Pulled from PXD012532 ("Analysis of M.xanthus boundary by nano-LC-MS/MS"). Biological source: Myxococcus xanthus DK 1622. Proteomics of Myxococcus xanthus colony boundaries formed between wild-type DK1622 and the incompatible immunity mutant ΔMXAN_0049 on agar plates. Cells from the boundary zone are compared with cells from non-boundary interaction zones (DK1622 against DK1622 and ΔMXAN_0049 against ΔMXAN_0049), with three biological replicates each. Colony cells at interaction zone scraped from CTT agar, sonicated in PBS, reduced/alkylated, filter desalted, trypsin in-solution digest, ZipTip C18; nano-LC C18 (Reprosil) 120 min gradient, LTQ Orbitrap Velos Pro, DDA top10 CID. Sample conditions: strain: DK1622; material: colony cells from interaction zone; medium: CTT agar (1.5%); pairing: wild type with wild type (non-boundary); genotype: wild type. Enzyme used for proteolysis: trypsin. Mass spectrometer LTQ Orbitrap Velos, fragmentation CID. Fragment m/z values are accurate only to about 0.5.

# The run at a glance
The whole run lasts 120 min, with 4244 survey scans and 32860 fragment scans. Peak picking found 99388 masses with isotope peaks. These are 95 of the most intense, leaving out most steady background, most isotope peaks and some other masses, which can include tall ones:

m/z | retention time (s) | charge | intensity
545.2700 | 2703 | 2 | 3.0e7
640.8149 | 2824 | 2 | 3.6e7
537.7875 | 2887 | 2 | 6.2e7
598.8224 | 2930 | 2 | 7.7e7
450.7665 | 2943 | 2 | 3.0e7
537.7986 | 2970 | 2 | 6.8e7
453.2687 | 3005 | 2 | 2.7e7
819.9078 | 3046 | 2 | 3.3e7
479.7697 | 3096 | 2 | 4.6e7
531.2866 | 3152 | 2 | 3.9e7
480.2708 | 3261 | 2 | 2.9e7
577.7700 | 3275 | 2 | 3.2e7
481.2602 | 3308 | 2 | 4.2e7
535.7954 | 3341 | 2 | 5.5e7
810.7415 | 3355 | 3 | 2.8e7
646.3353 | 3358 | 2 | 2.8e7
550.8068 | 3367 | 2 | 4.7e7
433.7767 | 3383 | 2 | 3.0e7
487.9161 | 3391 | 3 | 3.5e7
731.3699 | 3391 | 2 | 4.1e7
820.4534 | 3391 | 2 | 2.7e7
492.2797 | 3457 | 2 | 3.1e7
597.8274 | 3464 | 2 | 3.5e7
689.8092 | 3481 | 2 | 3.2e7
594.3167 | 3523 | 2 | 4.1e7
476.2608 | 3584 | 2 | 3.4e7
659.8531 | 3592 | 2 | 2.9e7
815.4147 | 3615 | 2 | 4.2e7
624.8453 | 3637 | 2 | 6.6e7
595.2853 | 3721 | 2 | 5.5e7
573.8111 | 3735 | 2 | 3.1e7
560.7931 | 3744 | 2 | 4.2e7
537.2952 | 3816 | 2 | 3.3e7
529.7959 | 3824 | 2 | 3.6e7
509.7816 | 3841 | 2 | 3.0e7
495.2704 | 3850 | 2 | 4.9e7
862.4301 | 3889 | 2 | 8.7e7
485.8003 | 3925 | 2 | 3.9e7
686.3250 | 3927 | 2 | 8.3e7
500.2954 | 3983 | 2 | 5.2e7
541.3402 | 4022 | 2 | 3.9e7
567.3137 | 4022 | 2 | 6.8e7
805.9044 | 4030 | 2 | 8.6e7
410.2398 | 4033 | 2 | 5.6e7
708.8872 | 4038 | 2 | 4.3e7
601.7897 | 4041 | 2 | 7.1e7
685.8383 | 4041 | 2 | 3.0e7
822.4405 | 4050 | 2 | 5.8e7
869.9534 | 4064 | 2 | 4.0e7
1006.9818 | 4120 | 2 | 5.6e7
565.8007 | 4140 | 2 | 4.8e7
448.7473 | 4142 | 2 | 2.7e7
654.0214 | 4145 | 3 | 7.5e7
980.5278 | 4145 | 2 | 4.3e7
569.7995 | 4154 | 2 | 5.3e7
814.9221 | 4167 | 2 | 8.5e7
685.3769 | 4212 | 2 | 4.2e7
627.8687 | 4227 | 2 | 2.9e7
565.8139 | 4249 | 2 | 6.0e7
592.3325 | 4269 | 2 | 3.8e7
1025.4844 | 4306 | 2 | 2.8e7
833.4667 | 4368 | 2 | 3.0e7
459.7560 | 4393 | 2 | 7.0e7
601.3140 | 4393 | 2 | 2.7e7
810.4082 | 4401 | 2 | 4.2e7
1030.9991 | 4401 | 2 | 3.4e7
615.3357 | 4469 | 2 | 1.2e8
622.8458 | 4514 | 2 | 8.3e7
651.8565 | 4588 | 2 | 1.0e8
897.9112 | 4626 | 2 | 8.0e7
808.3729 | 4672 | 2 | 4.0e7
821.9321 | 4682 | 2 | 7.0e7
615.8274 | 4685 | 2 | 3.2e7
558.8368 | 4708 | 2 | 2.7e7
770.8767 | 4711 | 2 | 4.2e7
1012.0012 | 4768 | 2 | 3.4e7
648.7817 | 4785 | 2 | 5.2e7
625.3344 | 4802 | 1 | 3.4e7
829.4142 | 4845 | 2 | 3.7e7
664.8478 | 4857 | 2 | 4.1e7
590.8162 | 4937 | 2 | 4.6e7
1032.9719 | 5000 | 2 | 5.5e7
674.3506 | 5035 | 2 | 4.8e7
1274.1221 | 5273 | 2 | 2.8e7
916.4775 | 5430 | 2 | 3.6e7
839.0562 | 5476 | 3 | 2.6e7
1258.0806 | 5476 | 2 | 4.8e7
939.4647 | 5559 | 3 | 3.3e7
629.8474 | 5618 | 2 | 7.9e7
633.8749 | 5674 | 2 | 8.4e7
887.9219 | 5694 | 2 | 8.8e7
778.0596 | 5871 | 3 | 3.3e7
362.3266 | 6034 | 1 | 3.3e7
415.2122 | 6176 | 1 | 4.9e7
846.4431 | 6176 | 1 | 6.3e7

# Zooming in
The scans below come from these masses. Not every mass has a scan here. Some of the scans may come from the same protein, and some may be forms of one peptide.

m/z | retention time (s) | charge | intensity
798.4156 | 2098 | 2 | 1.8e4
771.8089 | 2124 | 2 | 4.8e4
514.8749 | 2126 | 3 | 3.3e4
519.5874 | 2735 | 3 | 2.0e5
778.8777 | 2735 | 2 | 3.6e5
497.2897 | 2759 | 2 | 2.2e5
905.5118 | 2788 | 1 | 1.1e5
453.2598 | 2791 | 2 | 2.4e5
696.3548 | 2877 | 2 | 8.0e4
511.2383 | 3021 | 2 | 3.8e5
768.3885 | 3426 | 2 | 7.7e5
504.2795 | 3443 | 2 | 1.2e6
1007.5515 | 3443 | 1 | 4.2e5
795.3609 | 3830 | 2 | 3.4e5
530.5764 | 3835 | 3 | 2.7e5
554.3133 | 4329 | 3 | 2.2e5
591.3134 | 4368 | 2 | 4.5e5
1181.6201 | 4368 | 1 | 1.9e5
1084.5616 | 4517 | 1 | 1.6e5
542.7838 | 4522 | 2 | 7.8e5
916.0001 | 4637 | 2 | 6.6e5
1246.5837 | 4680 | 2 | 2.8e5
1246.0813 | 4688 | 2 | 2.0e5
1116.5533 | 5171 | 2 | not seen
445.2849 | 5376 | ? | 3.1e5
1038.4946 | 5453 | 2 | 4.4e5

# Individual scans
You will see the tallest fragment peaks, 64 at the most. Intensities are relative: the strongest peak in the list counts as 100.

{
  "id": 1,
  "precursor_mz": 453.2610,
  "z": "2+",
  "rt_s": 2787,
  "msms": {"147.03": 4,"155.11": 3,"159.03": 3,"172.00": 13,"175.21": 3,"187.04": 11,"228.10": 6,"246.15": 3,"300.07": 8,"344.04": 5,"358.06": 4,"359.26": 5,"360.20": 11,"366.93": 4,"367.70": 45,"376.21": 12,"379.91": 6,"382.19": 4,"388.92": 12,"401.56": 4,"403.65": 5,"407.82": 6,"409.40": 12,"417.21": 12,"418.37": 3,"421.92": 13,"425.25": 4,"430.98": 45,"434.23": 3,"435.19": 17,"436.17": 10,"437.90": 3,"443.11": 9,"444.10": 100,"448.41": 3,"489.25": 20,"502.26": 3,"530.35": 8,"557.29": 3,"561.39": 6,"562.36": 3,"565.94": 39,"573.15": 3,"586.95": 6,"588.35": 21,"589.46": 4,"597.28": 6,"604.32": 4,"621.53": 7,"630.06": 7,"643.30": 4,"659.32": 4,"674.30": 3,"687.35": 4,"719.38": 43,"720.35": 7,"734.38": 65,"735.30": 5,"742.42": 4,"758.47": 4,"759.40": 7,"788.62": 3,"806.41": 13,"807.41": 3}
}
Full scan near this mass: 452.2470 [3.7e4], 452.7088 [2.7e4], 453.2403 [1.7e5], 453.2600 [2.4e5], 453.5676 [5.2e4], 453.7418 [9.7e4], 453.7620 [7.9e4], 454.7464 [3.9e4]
Matched peaks: 147.03 [y1]; 376.21 [y3]; 489.25 [y4]; 588.35 [y5]; 719.38 [y6]; 360.20 [y6²⁺]; 806.41 [y7]; 187.04 [b2]; 417.21 [b4]; 530.35 [b5]; 759.40 [b7]; 359.26 [y3-NH3]; 300.07 [b3-H2O]; 742.42 [b7-NH3]; 159.03 [a2]; 502.26 [a5]; 444.10 [precursor-H2O²⁺]; 418.37 [b4 M+1]; 589.46 [y5 M+1]; 720.35 [y6 M+1]; 807.41 [y7 M+1]
Assignment: VSMVITQK (prob. 99%)
Protein: Membrane protein insertase YidC (yidC, Q1CVG1)

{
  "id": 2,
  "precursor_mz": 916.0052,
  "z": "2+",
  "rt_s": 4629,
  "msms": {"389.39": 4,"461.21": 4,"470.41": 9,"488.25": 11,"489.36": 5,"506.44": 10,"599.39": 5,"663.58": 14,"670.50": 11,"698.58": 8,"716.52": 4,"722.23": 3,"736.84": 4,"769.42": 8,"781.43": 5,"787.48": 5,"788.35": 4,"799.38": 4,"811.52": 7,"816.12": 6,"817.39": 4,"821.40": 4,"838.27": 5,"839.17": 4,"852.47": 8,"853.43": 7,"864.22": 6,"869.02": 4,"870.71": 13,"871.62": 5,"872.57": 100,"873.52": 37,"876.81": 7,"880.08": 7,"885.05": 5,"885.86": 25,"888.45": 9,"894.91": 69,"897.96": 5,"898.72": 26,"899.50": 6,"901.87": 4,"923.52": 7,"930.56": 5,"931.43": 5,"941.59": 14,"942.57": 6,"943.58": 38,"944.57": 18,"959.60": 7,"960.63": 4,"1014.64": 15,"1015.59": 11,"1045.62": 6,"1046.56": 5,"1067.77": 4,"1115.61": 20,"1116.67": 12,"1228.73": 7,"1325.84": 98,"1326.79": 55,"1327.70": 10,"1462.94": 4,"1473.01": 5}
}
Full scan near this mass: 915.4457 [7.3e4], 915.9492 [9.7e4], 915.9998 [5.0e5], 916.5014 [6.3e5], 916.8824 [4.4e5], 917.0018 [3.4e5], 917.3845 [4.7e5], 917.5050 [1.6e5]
Matched peaks: 389.39 [y3]; 872.57 [y8]; 943.58 [y9]; 1014.64 [y10]; 1115.61 [y11]; 1228.73 [y12]; 1325.84 [y13]; 663.58 [y13²⁺]; 1473.01 [y14]; 816.12 [y16²⁺]; 506.44 [b5]; 716.52 [b7]; 817.39 [b8]; 888.45 [b9]; 959.60 [b10]; 470.41 [y4-H2O]; 698.58 [b7-H2O]; 941.59 [b10-H2O]; 488.25 [b5-H2O or y4]; 873.52 [y8 M+1]; 942.57 [b10-H2O M+1]; 944.57 [y9 M+1]; 960.63 [b10 M+1]; 1015.59 [y10 M+1]; 1116.67 [y11 M+1]; 1326.79 [y13 M+1]
Assignment: VTASFPITAAPGETVTLR (prob. 99%)
Protein: Membrane protein insertase YidC (yidC, Q1CVG1)

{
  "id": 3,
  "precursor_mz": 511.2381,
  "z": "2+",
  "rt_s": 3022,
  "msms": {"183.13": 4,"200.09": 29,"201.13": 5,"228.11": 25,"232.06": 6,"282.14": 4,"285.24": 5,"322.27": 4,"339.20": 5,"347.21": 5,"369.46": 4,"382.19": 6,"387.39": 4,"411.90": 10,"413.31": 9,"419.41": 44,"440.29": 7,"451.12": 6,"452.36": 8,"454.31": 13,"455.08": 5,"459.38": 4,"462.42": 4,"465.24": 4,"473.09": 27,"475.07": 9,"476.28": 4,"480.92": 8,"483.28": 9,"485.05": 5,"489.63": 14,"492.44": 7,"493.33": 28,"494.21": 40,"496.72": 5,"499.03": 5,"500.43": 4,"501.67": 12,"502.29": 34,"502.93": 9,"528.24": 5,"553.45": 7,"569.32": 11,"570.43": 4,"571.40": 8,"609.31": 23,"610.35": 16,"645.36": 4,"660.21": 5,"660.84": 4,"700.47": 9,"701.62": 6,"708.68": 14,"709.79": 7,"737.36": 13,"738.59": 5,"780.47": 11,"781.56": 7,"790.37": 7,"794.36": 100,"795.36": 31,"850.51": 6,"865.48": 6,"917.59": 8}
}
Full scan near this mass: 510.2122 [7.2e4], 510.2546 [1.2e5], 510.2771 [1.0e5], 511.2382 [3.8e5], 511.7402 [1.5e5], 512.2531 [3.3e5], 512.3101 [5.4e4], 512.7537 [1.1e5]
Matched peaks: 232.06 [y2]; 347.21 [y3]; 494.21 [y4]; 609.31 [y5]; 737.36 [y6]; 794.36 [y7]; 454.31 [y8²⁺]; 228.11 [b2]; 285.24 [b3]; 413.31 [b4]; 528.24 [b5]; 790.37 [b7]; 200.09 [a2]; 502.29 [precursor-H2O²⁺]; 795.36 [y7 M+1]
Assignment: NLGQDFDGR (prob. 99%)
Protein: Pirin family protein (MXAN_2232, Q1DA70)

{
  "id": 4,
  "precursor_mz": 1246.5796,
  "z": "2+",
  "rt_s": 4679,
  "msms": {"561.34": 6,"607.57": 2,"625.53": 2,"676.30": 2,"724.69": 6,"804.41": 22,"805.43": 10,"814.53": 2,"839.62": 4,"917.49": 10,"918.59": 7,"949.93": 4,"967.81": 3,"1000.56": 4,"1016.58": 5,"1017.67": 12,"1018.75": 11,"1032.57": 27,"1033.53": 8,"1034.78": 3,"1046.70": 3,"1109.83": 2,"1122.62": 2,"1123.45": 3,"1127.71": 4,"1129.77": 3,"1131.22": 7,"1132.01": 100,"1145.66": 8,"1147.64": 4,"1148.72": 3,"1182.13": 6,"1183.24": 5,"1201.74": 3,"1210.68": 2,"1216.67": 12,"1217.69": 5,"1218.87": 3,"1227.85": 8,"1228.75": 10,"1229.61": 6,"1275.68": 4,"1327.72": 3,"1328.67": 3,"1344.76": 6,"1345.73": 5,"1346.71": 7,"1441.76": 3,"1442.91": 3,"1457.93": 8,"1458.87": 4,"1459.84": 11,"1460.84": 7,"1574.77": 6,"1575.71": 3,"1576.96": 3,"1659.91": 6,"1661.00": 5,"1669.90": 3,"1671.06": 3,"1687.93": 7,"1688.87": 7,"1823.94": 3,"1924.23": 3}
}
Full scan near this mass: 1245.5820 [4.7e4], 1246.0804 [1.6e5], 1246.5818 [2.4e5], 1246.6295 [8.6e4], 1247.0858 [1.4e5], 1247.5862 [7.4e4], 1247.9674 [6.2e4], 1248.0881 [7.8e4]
Matched peaks: 561.34 [y5]; 676.30 [y6]; 804.41 [y8]; 917.49 [y9]; 1032.57 [y10]; 1145.66 [y11]; 1216.67 [y12]; 1344.76 [y13]; 1457.93 [y14]; 1132.01 [y22²⁺]; 1182.13 [y23²⁺]; 1147.64 [b12]; 1275.68 [b13]; 1346.71 [b14]; 1459.84 [b15]; 1574.77 [b16]; 1687.93 [b17]; 1127.71 [y11-H2O]; 1327.72 [y13-NH3]; 814.53 [b9-H2O]; 1016.58 [b11-H2O]; 1129.77 [b12-H2O]; 1328.67 [b14-H2O]; 1441.76 [b15-H2O]; 1669.90 [b17-H2O]; 805.43 [y8 M+1]; 918.59 [y9 M+1]; 1033.53 [y10 M+1]; 1148.72 [b12 M+1]; 1345.73 [y13 M+1]; 1458.87 [y14 M+1]; 1460.84 [b15 M+1]; 1575.71 [b16 M+1]; 1671.06 [b17-H2O M+1]; 1688.87 [b17 M+1]
Assignment: GATPPGSTYSDLQAIDIGADAEEGR with an M+1 precursor (prob. 90%)
Protein: Cytochrome c oxidase, subunit IV (MXAN_6089, Q1CZE9)

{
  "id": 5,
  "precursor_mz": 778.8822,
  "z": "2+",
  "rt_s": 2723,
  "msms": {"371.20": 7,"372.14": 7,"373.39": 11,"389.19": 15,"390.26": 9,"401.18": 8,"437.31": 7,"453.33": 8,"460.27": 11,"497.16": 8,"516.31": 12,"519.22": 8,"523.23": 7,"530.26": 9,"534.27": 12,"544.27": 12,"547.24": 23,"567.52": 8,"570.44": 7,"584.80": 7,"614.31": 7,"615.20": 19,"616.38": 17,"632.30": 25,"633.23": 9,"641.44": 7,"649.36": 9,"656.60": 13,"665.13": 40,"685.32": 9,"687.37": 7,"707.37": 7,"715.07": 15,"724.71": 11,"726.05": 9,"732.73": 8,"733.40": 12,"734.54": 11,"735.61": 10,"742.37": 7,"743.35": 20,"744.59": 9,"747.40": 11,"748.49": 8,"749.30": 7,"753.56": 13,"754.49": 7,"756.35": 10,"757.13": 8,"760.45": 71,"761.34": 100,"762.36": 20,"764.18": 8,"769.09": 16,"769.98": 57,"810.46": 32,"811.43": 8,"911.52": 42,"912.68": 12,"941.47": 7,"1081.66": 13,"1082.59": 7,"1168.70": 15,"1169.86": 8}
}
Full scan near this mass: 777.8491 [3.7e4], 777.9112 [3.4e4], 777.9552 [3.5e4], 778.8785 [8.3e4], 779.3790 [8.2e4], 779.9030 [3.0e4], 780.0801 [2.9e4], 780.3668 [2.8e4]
Matched peaks: 373.39 [y3]; 616.38 [y5]; 753.56 [y6]; 810.46 [y7]; 911.52 [y8]; 1081.66 [y10]; 1168.70 [y11]; 665.13 [y12²⁺]; 389.19 [b3]; 747.40 [b7]; 941.47 [b9]; 371.20 [b3-H2O]; 372.14 [b3-NH3]; 769.98 [precursor-H2O²⁺]; 754.49 [y6 M+1]; 811.43 [y7 M+1]; 912.68 [y8 M+1]; 1082.59 [y10 M+1]; 1169.86 [y11 M+1]
Assignment: EVC[Carbamidomethyl]SGLTGHNEVVR (prob. 99%)
Protein: Peptide methionine sulfoxide reductase MsrA (msrA, Q1CWQ0)

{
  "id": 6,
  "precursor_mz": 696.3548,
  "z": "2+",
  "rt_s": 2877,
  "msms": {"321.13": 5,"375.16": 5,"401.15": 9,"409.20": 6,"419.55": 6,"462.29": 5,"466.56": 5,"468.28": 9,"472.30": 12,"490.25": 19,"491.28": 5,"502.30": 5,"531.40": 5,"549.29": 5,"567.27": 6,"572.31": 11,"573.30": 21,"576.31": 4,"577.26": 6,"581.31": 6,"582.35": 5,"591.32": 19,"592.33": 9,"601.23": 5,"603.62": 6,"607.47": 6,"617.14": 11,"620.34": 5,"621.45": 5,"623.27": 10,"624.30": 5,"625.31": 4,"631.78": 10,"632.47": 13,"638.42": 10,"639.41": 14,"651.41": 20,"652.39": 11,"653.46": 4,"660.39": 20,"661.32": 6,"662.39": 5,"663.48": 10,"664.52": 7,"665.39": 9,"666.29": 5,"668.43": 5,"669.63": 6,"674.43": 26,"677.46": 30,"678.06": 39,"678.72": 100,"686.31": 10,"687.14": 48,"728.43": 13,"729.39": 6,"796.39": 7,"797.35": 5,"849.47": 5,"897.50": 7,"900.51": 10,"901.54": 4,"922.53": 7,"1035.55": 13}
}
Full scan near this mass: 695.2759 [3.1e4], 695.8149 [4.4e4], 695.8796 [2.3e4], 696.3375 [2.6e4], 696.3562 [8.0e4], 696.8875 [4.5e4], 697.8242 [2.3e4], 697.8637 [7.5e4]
Matched peaks: none made
Assignment: not identified

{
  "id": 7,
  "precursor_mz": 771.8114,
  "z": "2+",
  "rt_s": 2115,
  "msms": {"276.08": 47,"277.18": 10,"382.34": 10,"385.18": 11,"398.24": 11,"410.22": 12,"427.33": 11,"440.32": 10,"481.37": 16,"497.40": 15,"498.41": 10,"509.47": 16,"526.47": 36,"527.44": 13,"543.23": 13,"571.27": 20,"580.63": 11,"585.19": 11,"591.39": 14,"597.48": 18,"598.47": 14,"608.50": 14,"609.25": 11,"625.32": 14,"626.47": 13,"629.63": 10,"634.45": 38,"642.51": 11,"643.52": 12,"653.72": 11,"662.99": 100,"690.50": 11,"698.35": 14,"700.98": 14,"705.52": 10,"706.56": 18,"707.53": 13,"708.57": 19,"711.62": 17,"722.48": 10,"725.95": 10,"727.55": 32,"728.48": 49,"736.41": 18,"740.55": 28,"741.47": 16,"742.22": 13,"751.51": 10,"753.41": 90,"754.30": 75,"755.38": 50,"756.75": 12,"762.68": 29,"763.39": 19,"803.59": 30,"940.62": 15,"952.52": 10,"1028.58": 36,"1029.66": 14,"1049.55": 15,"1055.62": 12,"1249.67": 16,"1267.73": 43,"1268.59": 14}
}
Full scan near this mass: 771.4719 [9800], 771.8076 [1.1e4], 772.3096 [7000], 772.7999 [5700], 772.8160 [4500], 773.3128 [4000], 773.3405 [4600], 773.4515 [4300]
Matched peaks: 276.08 [y2]; 591.39 [y5]; 706.56 [y6]; 803.59 [y7]; 940.62 [y8]; 1055.62 [y9]; 662.99 [y12²⁺]; 740.55 [b7]; 952.52 [b9]; 1267.73 [b12]; 634.45 [b12²⁺]; 722.48 [b7-H2O]; 1249.67 [b12-H2O]; 741.47 [b7 M+1]; 1268.59 [b12 M+1]
Assignment: MSPGDDHPDAEDTR (prob. 99%)
Protein: Membrane protein insertase YidC (yidC, Q1CVG1)

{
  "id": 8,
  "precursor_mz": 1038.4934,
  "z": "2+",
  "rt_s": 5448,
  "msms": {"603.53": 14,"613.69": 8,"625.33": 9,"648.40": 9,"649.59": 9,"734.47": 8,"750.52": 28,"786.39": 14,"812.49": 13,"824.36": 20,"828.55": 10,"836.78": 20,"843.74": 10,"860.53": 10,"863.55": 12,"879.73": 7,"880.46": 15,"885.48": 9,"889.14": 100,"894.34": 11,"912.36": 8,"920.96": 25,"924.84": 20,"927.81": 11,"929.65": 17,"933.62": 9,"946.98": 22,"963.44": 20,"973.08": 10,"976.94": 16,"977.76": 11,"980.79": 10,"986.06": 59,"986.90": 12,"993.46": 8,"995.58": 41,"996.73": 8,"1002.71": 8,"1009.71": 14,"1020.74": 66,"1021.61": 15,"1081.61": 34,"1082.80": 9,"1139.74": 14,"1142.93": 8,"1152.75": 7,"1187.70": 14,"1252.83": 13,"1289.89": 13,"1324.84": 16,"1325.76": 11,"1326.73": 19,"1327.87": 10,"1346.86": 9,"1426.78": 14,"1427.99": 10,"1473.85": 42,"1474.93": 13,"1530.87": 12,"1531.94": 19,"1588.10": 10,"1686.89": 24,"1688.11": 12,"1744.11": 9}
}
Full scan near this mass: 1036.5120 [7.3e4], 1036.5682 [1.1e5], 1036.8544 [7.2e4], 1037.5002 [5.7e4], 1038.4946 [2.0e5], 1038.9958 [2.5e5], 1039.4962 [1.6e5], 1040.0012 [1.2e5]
Matched peaks: 603.53 [y7]; 750.52 [y8]; 1081.61 [y11]; 1152.75 [y12]; 1289.89 [y13]; 889.14 [y17²⁺]; 995.58 [b9]; 1326.73 [b12]; 1473.85 [b13]; 1530.87 [b14]; 1686.89 [b16]; 986.06 [b19²⁺]; 879.73 [y9-H2O]; 996.73 [b9 M+1]; 1082.80 [y11 M+1]; 1327.87 [b12 M+1]; 1474.93 [b13 M+1]
Assignment: AIDPNFEHAPSFFGGVGNLS (prob. 99%)
Protein: Membrane protein insertase YidC (yidC, Q1CVG1)

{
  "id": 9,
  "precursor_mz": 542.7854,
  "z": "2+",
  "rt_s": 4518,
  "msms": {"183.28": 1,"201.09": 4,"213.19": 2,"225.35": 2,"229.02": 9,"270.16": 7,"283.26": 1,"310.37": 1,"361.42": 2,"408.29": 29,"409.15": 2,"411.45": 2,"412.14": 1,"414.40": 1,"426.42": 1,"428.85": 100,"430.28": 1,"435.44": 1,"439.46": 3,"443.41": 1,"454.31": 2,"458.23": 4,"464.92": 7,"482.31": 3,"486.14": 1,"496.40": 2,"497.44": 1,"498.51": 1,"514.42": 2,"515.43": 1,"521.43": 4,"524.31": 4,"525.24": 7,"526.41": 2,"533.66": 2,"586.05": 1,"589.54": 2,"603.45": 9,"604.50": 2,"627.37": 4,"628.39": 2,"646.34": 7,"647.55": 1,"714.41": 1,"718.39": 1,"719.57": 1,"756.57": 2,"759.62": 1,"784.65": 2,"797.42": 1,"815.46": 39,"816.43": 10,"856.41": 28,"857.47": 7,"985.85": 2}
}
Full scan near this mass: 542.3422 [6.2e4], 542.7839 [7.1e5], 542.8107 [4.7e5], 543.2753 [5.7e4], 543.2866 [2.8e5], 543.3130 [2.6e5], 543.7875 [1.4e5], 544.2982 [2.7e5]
Matched peaks: 458.23 [y3]; 646.34 [y5]; 856.41 [y7]; 428.85 [y7²⁺]; 229.02 [b2]; 439.46 [b4]; 496.40 [b5]; 627.37 [b6]; 201.09 [a2]; 857.47 [y7 M+1]
Assignment: VEPLGMPWR (prob. 99%)
Protein: Pirin family protein (MXAN_2232, Q1DA70)

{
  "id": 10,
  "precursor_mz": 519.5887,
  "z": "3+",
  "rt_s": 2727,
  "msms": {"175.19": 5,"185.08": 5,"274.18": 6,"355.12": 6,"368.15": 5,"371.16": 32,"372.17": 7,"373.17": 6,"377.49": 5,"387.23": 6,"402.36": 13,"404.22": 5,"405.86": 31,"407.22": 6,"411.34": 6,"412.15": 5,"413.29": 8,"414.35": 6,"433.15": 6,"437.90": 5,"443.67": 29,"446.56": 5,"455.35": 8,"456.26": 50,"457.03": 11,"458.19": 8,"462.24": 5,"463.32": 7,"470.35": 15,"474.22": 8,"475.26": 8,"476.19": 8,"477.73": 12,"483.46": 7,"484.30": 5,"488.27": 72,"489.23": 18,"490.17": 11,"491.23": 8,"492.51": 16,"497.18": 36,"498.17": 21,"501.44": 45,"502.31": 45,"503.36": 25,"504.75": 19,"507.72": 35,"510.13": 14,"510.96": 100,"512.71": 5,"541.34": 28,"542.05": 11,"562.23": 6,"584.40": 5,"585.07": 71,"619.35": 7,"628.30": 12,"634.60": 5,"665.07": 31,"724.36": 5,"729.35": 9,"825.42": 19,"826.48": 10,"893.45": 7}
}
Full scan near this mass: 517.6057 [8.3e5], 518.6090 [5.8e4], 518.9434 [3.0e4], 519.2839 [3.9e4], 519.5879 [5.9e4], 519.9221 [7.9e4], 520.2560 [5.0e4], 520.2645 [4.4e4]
Matched peaks: 175.19 [y1]; 274.18 [y2]; 502.31 [y4]; 405.86 [y7²⁺]; 456.26 [y8²⁺]; 512.71 [y9²⁺]; 541.34 [y10²⁺]; 585.07 [y11²⁺]; 665.07 [y12²⁺]; 443.67 [y12³⁺]; 476.19 [b4]; 371.16 [b3-H2O]; 628.30 [b6-H2O]; 729.35 [b7-H2O]; 372.17 [b3-H2O M+1]
Assignment: EVC[Carbamidomethyl]SGLTGHNEVVR (prob. 99%)
Protein: Peptide methionine sulfoxide reductase MsrA (msrA, Q1CWQ0)

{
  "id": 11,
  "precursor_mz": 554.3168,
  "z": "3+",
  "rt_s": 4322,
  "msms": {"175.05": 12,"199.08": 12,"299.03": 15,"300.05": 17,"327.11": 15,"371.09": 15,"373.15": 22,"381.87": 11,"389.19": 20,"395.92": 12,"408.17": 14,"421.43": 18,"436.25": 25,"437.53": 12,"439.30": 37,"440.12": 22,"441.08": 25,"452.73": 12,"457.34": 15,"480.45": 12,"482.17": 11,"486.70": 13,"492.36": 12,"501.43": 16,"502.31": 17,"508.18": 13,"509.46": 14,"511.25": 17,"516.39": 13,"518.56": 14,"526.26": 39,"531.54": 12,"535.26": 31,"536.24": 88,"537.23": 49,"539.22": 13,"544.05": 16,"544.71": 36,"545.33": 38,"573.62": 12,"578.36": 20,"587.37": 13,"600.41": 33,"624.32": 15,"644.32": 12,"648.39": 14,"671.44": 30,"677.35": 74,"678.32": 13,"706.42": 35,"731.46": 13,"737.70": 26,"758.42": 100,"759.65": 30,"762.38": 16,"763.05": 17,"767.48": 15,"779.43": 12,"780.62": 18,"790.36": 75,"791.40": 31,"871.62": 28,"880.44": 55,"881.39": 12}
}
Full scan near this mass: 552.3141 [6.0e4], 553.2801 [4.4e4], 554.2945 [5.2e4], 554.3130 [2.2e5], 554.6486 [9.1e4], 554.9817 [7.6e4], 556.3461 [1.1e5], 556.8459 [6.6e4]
Matched peaks: 373.15 [y3]; 501.43 [y4]; 600.41 [y5]; 671.44 [y6]; 758.42 [y7]; 871.62 [y8]; 436.25 [y8²⁺]; 648.39 [y12²⁺]; 578.36 [b5]; 677.35 [b6]; 790.36 [b7]; 395.92 [b7²⁺]; 531.54 [b10²⁺]; 678.32 [b6 M+1]; 791.40 [b7 M+1]
Assignment: HIDPDVIISAVKPEK (prob. 99%)
Protein: Bifunctional protein FolD 2 (folD2, Q1D7Y2)

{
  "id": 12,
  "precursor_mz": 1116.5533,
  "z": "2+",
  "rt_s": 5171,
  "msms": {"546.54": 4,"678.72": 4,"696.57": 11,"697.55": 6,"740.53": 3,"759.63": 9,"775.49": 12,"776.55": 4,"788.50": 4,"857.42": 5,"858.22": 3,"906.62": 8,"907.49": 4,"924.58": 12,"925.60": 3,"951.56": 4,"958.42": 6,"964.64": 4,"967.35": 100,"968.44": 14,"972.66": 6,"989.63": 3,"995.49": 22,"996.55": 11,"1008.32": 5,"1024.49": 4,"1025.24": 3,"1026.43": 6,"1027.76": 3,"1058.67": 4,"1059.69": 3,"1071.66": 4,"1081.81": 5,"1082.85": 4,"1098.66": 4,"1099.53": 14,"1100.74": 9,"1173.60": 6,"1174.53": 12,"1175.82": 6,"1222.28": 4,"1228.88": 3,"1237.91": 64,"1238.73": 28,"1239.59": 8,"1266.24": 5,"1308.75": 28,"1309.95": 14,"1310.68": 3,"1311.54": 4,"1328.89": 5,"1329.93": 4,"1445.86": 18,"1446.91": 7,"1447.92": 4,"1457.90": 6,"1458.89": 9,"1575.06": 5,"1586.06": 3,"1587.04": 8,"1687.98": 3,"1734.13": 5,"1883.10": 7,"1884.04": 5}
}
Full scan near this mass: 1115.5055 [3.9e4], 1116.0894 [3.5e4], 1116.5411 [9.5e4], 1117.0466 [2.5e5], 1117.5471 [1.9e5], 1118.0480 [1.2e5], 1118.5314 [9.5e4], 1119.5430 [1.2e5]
Compared with scan 8, the neutral mass is about 156.12 Da heavier. Recurring here: scan 8's b9. Moved by the same mass: scan 8's y7 to 759.63 (y8 here), y8 to 906.62 (y9 here), y11 to 1237.91 (y12 here), y12 to 1308.75 (y13 here), y13 to 1445.86 (y14 here).
Matched peaks: 546.54 [y5]; 759.63 [y8]; 906.62 [y9]; 1237.91 [y12]; 1308.75 [y13]; 1445.86 [y14]; 967.35 [y18²⁺]; 924.58 [b8]; 995.49 [b9]; 925.60 [b8 M+1]; 996.55 [b9 M+1]; 1238.73 [y12 M+1]; 1309.95 [y13 M+1]; 1446.91 [y14 M+1]
Assignment: AIDPNFEHAPSFFGGVGNLSR (prob. 90%)
Protein: Membrane protein insertase YidC (yidC, Q1CVG1)

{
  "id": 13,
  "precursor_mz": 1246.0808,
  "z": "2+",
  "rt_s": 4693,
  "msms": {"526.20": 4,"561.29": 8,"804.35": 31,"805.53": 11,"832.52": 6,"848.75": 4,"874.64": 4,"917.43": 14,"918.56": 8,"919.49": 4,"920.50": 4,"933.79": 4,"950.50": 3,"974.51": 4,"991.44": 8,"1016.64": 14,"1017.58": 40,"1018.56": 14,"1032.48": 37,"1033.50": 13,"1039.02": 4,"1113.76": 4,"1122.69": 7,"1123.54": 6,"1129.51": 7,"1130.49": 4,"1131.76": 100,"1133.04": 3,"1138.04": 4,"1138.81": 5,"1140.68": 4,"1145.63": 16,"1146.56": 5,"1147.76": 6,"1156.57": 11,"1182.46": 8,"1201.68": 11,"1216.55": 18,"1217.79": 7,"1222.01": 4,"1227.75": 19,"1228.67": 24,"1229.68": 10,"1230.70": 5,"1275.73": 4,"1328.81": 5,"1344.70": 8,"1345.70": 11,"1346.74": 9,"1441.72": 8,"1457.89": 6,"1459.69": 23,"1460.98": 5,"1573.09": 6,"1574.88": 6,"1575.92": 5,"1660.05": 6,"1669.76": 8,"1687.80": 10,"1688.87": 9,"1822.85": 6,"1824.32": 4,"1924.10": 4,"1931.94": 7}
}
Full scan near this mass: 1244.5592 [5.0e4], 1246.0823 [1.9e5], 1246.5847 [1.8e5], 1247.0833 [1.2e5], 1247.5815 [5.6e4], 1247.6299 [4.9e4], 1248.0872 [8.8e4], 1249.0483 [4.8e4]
Matched peaks: 561.29 [y5]; 804.35 [y8]; 917.43 [y9]; 1032.48 [y10]; 1145.63 [y11]; 1216.55 [y12]; 1344.70 [y13]; 1822.85 [y17]; 1131.76 [y22²⁺]; 832.52 [b9]; 1275.73 [b13]; 1459.69 [b15]; 1574.88 [b16]; 1687.80 [b17]; 1129.51 [b12-H2O]; 1441.72 [b15-H2O]; 1669.76 [b17-H2O]; 805.53 [y8 M+1]; 918.56 [y9 M+1]; 1033.50 [y10 M+1]; 1130.49 [b12-H2O M+1]; 1146.56 [y11 M+1]; 1575.92 [b16 M+1]; 1688.87 [b17 M+1]
Assignment: GATPPGSTYSDLQAIDIGADAEEGR (prob. 99%)
Protein: Cytochrome c oxidase, subunit IV (MXAN_6089, Q1CZE9)

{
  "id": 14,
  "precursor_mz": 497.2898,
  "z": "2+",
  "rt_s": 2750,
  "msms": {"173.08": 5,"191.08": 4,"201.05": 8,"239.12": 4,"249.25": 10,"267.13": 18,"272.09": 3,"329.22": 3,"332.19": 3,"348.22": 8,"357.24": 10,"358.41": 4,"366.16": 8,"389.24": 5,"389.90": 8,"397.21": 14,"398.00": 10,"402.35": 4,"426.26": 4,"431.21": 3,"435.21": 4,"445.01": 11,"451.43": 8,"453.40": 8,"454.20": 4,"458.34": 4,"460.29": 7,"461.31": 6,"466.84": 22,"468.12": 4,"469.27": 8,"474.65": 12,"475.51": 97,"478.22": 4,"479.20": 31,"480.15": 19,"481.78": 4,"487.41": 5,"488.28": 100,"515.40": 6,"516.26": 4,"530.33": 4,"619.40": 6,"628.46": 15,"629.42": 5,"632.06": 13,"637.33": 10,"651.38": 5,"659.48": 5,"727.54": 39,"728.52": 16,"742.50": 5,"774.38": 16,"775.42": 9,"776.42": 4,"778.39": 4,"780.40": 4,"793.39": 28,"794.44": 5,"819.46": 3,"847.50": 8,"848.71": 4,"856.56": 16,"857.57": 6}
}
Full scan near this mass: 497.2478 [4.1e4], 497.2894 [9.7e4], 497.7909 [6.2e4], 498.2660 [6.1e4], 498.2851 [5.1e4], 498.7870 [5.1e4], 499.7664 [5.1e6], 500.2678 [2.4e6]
Matched peaks: 357.24 [y3]; 458.34 [y4]; 515.40 [y5]; 628.46 [y6]; 727.54 [y7]; 856.56 [y8]; 267.13 [b2]; 366.16 [b3]; 479.20 [b4]; 637.33 [b6]; 847.50 [b8]; 348.22 [b3-H2O]; 619.40 [b6-H2O]; 239.12 [a2]; 819.46 [a8]; 249.25 [b2-H2O or y5-H2O²⁺]; 488.28 [precursor-H2O²⁺]; 358.41 [y3 M+1]; 629.42 [y6 M+1]; 728.52 [y7 M+1]; 857.57 [y8 M+1]
Assignment: HEVLGTPIK (prob. 99%)
Protein: Peptide methionine sulfoxide reductase MsrA (msrA, Q1CWQ0)

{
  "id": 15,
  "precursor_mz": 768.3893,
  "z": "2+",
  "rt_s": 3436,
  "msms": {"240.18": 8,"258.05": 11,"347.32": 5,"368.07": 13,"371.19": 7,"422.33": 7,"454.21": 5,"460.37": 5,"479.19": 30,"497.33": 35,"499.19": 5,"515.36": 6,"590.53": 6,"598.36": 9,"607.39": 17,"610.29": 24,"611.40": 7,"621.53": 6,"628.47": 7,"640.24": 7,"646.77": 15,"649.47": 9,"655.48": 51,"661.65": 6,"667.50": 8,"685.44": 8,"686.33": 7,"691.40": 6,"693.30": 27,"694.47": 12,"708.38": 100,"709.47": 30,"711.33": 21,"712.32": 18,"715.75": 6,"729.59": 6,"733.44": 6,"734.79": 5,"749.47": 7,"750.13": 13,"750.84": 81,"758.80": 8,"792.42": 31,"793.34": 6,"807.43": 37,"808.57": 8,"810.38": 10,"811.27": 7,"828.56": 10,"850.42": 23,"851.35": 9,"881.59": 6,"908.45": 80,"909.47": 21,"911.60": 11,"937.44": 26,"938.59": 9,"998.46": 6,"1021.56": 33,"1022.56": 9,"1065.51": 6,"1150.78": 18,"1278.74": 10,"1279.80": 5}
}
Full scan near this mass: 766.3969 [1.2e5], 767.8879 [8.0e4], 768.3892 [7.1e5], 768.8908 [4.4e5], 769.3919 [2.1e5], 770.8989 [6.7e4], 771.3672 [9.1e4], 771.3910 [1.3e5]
Matched peaks: 422.33 [y3]; 479.19 [y4]; 607.39 [y5]; 708.38 [y6]; 807.43 [y7]; 908.45 [y8]; 1021.56 [y9]; 1150.78 [y10]; 1278.74 [y11]; 258.05 [b2]; 691.40 [y6-NH3]; 240.18 [b2-H2O]; 368.07 [b3-H2O]; 497.33 [b4-H2O]; 610.29 [b5-H2O]; 711.33 [b6-H2O]; 810.38 [b7-H2O]; 709.47 [y6 M+1]; 808.57 [y7 M+1]; 811.27 [b7-H2O M+1]; 909.47 [y8 M+1]; 1022.56 [y9 M+1]; 1279.80 [y11 M+1]
Assignment: EQQELTVTQGFQK (prob. 99%)
Protein: Membrane protein insertase YidC (yidC, Q1CVG1)

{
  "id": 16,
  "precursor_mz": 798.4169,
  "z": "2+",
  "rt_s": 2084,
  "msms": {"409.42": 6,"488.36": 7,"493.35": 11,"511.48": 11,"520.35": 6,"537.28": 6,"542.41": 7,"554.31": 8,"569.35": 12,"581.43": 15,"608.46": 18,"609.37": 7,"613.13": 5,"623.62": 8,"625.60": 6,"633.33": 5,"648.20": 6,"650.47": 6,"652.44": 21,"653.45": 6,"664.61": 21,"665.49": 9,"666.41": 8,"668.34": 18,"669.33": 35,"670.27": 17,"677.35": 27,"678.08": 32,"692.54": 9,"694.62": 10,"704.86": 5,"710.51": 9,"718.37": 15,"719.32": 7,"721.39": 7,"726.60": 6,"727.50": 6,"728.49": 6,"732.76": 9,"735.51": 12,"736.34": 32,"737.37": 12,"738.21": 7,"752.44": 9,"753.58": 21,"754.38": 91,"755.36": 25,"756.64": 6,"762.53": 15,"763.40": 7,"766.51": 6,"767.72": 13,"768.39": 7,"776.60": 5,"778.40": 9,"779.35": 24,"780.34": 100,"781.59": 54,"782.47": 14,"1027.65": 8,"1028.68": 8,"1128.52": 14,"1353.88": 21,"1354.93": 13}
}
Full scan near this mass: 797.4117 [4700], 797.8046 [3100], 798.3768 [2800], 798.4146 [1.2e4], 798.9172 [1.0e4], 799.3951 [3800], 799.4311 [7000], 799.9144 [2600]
Matched peaks: 488.36 [y6]; 1027.65 [y13]; 1128.52 [y14]; 1353.88 [y16]; 677.35 [y16²⁺]; 569.35 [b5]; 608.46 [b6-H2O]; 1354.93 [y16 M+1]
Assignment: NKPQTGGGTPAVAGAGGR (prob. 90%)
Protein: Membrane protein insertase YidC (yidC, Q1CVG1)

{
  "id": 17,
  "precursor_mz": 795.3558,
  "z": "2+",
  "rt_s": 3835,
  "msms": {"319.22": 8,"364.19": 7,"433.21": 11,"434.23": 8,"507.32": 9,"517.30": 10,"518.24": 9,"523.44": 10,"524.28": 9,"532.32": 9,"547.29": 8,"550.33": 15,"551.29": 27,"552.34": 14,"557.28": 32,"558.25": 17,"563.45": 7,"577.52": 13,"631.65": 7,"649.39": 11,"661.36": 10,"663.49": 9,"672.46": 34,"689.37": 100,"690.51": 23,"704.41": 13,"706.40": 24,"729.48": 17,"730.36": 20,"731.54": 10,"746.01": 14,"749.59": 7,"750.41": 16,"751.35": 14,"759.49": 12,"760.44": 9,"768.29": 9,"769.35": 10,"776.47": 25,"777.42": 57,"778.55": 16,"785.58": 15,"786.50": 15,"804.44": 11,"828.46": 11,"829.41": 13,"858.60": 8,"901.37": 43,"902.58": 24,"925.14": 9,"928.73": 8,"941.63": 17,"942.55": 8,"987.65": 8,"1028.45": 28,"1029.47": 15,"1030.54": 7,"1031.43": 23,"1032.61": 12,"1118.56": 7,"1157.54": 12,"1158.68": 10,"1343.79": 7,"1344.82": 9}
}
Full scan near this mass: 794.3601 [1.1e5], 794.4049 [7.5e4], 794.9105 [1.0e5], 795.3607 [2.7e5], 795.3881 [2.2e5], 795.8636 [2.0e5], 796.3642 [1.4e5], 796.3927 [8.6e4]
Matched peaks: 689.37 [y6]; 804.44 [y7]; 1028.45 [y9]; 1157.54 [y10]; 1343.79 [y11]; 672.46 [y11²⁺]; 746.01 [y12²⁺]; 433.21 [b3]; 649.39 [b5]; 901.37 [b7]; 768.29 [b6-H2O]; 690.51 [y6 M+1]; 1029.47 [y9 M+1]; 1158.68 [y10 M+1]
Assignment: VFWESHDPTQGMR (prob. 90%)
Protein: Peptide methionine sulfoxide reductase MsrA (msrA, Q1CWQ0)

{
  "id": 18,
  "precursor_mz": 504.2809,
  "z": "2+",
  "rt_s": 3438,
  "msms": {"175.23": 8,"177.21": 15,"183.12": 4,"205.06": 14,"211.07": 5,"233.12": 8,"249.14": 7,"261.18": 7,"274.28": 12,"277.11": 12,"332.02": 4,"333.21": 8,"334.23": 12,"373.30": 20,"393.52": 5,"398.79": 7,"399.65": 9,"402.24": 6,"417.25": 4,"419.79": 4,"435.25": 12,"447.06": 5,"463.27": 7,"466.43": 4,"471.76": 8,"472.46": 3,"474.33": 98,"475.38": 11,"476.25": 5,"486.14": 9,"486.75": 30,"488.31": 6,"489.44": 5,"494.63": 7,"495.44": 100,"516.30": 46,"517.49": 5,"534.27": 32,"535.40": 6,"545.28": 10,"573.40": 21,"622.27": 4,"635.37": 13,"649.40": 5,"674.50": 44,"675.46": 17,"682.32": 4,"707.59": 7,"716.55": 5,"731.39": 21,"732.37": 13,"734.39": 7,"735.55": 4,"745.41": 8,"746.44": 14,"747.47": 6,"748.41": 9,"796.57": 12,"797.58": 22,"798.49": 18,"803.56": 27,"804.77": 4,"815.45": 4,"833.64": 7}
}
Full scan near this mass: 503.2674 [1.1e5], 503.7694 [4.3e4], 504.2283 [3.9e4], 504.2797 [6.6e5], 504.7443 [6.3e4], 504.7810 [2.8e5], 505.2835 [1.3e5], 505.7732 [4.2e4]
Matched peaks: 175.23 [y1]; 274.28 [y2]; 373.30 [y3]; 474.33 [y4]; 573.40 [y5]; 674.50 [y6]; 803.56 [y7]; 205.06 [b2]; 334.23 [b3]; 435.25 [b4]; 534.27 [b5]; 635.37 [b6]; 734.39 [b7]; 833.64 [b8]; 417.25 [b4-H2O]; 516.30 [b5-H2O]; 815.45 [b8-H2O]; 177.21 [a2]; 495.44 [precursor-H2O²⁺]; 475.38 [y4 M+1]; 517.49 [b5-H2O M+1]; 535.40 [b5 M+1]; 675.46 [y6 M+1]; 735.55 [b7 M+1]
Assignment: GFETVTVVR (prob. 99%)
Protein: Pirin family protein (MXAN_2232, Q1DA70)

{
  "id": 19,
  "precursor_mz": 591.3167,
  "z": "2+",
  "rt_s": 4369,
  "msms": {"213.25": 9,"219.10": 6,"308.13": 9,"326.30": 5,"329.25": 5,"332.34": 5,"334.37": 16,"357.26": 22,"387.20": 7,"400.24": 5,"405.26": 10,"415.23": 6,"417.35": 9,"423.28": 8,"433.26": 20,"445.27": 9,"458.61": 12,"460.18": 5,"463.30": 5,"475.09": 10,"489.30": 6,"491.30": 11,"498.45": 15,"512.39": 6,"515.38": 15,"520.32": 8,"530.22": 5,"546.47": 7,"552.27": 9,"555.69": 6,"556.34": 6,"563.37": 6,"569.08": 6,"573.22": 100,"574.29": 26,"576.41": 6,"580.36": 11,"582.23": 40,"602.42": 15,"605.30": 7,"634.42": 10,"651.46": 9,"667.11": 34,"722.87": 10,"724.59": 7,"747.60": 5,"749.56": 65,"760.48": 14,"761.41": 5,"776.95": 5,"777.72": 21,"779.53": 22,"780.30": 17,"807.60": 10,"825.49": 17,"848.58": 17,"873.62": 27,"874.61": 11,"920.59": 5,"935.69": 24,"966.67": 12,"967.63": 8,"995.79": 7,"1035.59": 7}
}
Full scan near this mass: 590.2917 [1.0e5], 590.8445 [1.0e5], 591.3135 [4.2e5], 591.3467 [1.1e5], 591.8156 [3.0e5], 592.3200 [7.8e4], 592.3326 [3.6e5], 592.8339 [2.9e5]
Matched peaks: 357.26 [y3]; 515.38 [y5]; 602.42 [y6]; 749.56 [y7]; 848.58 [y8]; 433.26 [b4]; 580.36 [b5]; 825.49 [b8]; 1035.59 [b10]; 415.23 [b4-H2O]; 563.37 [b5-NH3]; 405.26 [a4]; 498.45 [y9²⁺ or y5-NH3]; 582.23 [precursor-H2O²⁺]
Assignment: ADFVFSGTPIK (prob. 99%)
Protein: diguanylate cyclase (MXAN_5199, Q1D1X1)

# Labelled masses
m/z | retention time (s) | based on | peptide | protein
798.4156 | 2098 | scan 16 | NKPQTGGGTPAVAGAGGR | yidC
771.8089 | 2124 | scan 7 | MSPGDDHPDAEDTR | yidC
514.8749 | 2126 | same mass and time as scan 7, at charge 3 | MSPGDDHPDAEDTR | yidC
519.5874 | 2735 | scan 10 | EVC[Carbamidomethyl]SGLTGHNEVVR | msrA
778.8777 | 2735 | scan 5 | EVC[Carbamidomethyl]SGLTGHNEVVR | msrA
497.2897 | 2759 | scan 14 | HEVLGTPIK | msrA
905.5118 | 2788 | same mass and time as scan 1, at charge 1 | VSMVITQK | yidC
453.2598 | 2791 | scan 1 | VSMVITQK | yidC
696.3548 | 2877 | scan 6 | not assigned | -
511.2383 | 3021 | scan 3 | NLGQDFDGR | Pirin family protein (Q1DA70)
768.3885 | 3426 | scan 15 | EQQELTVTQGFQK | yidC
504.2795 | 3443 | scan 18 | GFETVTVVR | Pirin family protein (Q1DA70)
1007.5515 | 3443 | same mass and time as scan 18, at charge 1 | GFETVTVVR | Pirin family protein (Q1DA70)
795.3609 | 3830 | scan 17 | VFWESHDPTQGMR | msrA
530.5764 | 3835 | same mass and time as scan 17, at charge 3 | VFWESHDPTQGMR | msrA
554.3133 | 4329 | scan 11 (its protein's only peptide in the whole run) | HIDPDVIISAVKPEK | folD2 (rests on one peptide)
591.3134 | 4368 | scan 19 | ADFVFSGTPIK | diguanylate cyclase (Q1D1X1)
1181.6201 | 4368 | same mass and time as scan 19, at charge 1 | ADFVFSGTPIK | diguanylate cyclase (Q1D1X1)
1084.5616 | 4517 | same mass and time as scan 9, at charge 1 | VEPLGMPWR | Pirin family protein (Q1DA70)
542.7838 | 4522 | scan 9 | VEPLGMPWR | Pirin family protein (Q1DA70)
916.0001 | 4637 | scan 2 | VTASFPITAAPGETVTLR | yidC
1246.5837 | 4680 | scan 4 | GATPPGSTYSDLQAIDIGADAEEGR with an M+1 precursor | Cytochrome c oxidase, subunit IV (Q1CZE9)
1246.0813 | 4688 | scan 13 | GATPPGSTYSDLQAIDIGADAEEGR | Cytochrome c oxidase, subunit IV (Q1CZE9)
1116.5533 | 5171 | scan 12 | AIDPNFEHAPSFFGGVGNLSR | yidC
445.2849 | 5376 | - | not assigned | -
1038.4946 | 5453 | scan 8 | AIDPNFEHAPSFFGGVGNLS | yidC

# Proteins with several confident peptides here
- Scans 1, 2, 7, 8, 12, 15 and 16: 7 peptides of Membrane protein insertase YidC (yidC, Q1CVG1). These scans cover residues 117-129, 232-252, 264-277, 316-333, 519-526 and 584-601 of its 603 residues.
- Scans 3, 9 and 18: 3 peptides of Pirin family protein (MXAN_2232, Q1DA70). These scans cover residues 11-19, 51-59 and 80-88 of its 341 residues.
- Scans 5, 10, 14 and 17: 3 peptides of Peptide methionine sulfoxide reductase MsrA (msrA, Q1CWQ0). These scans cover residues 31-39, 88-101 and 117-129 of its 218 residues.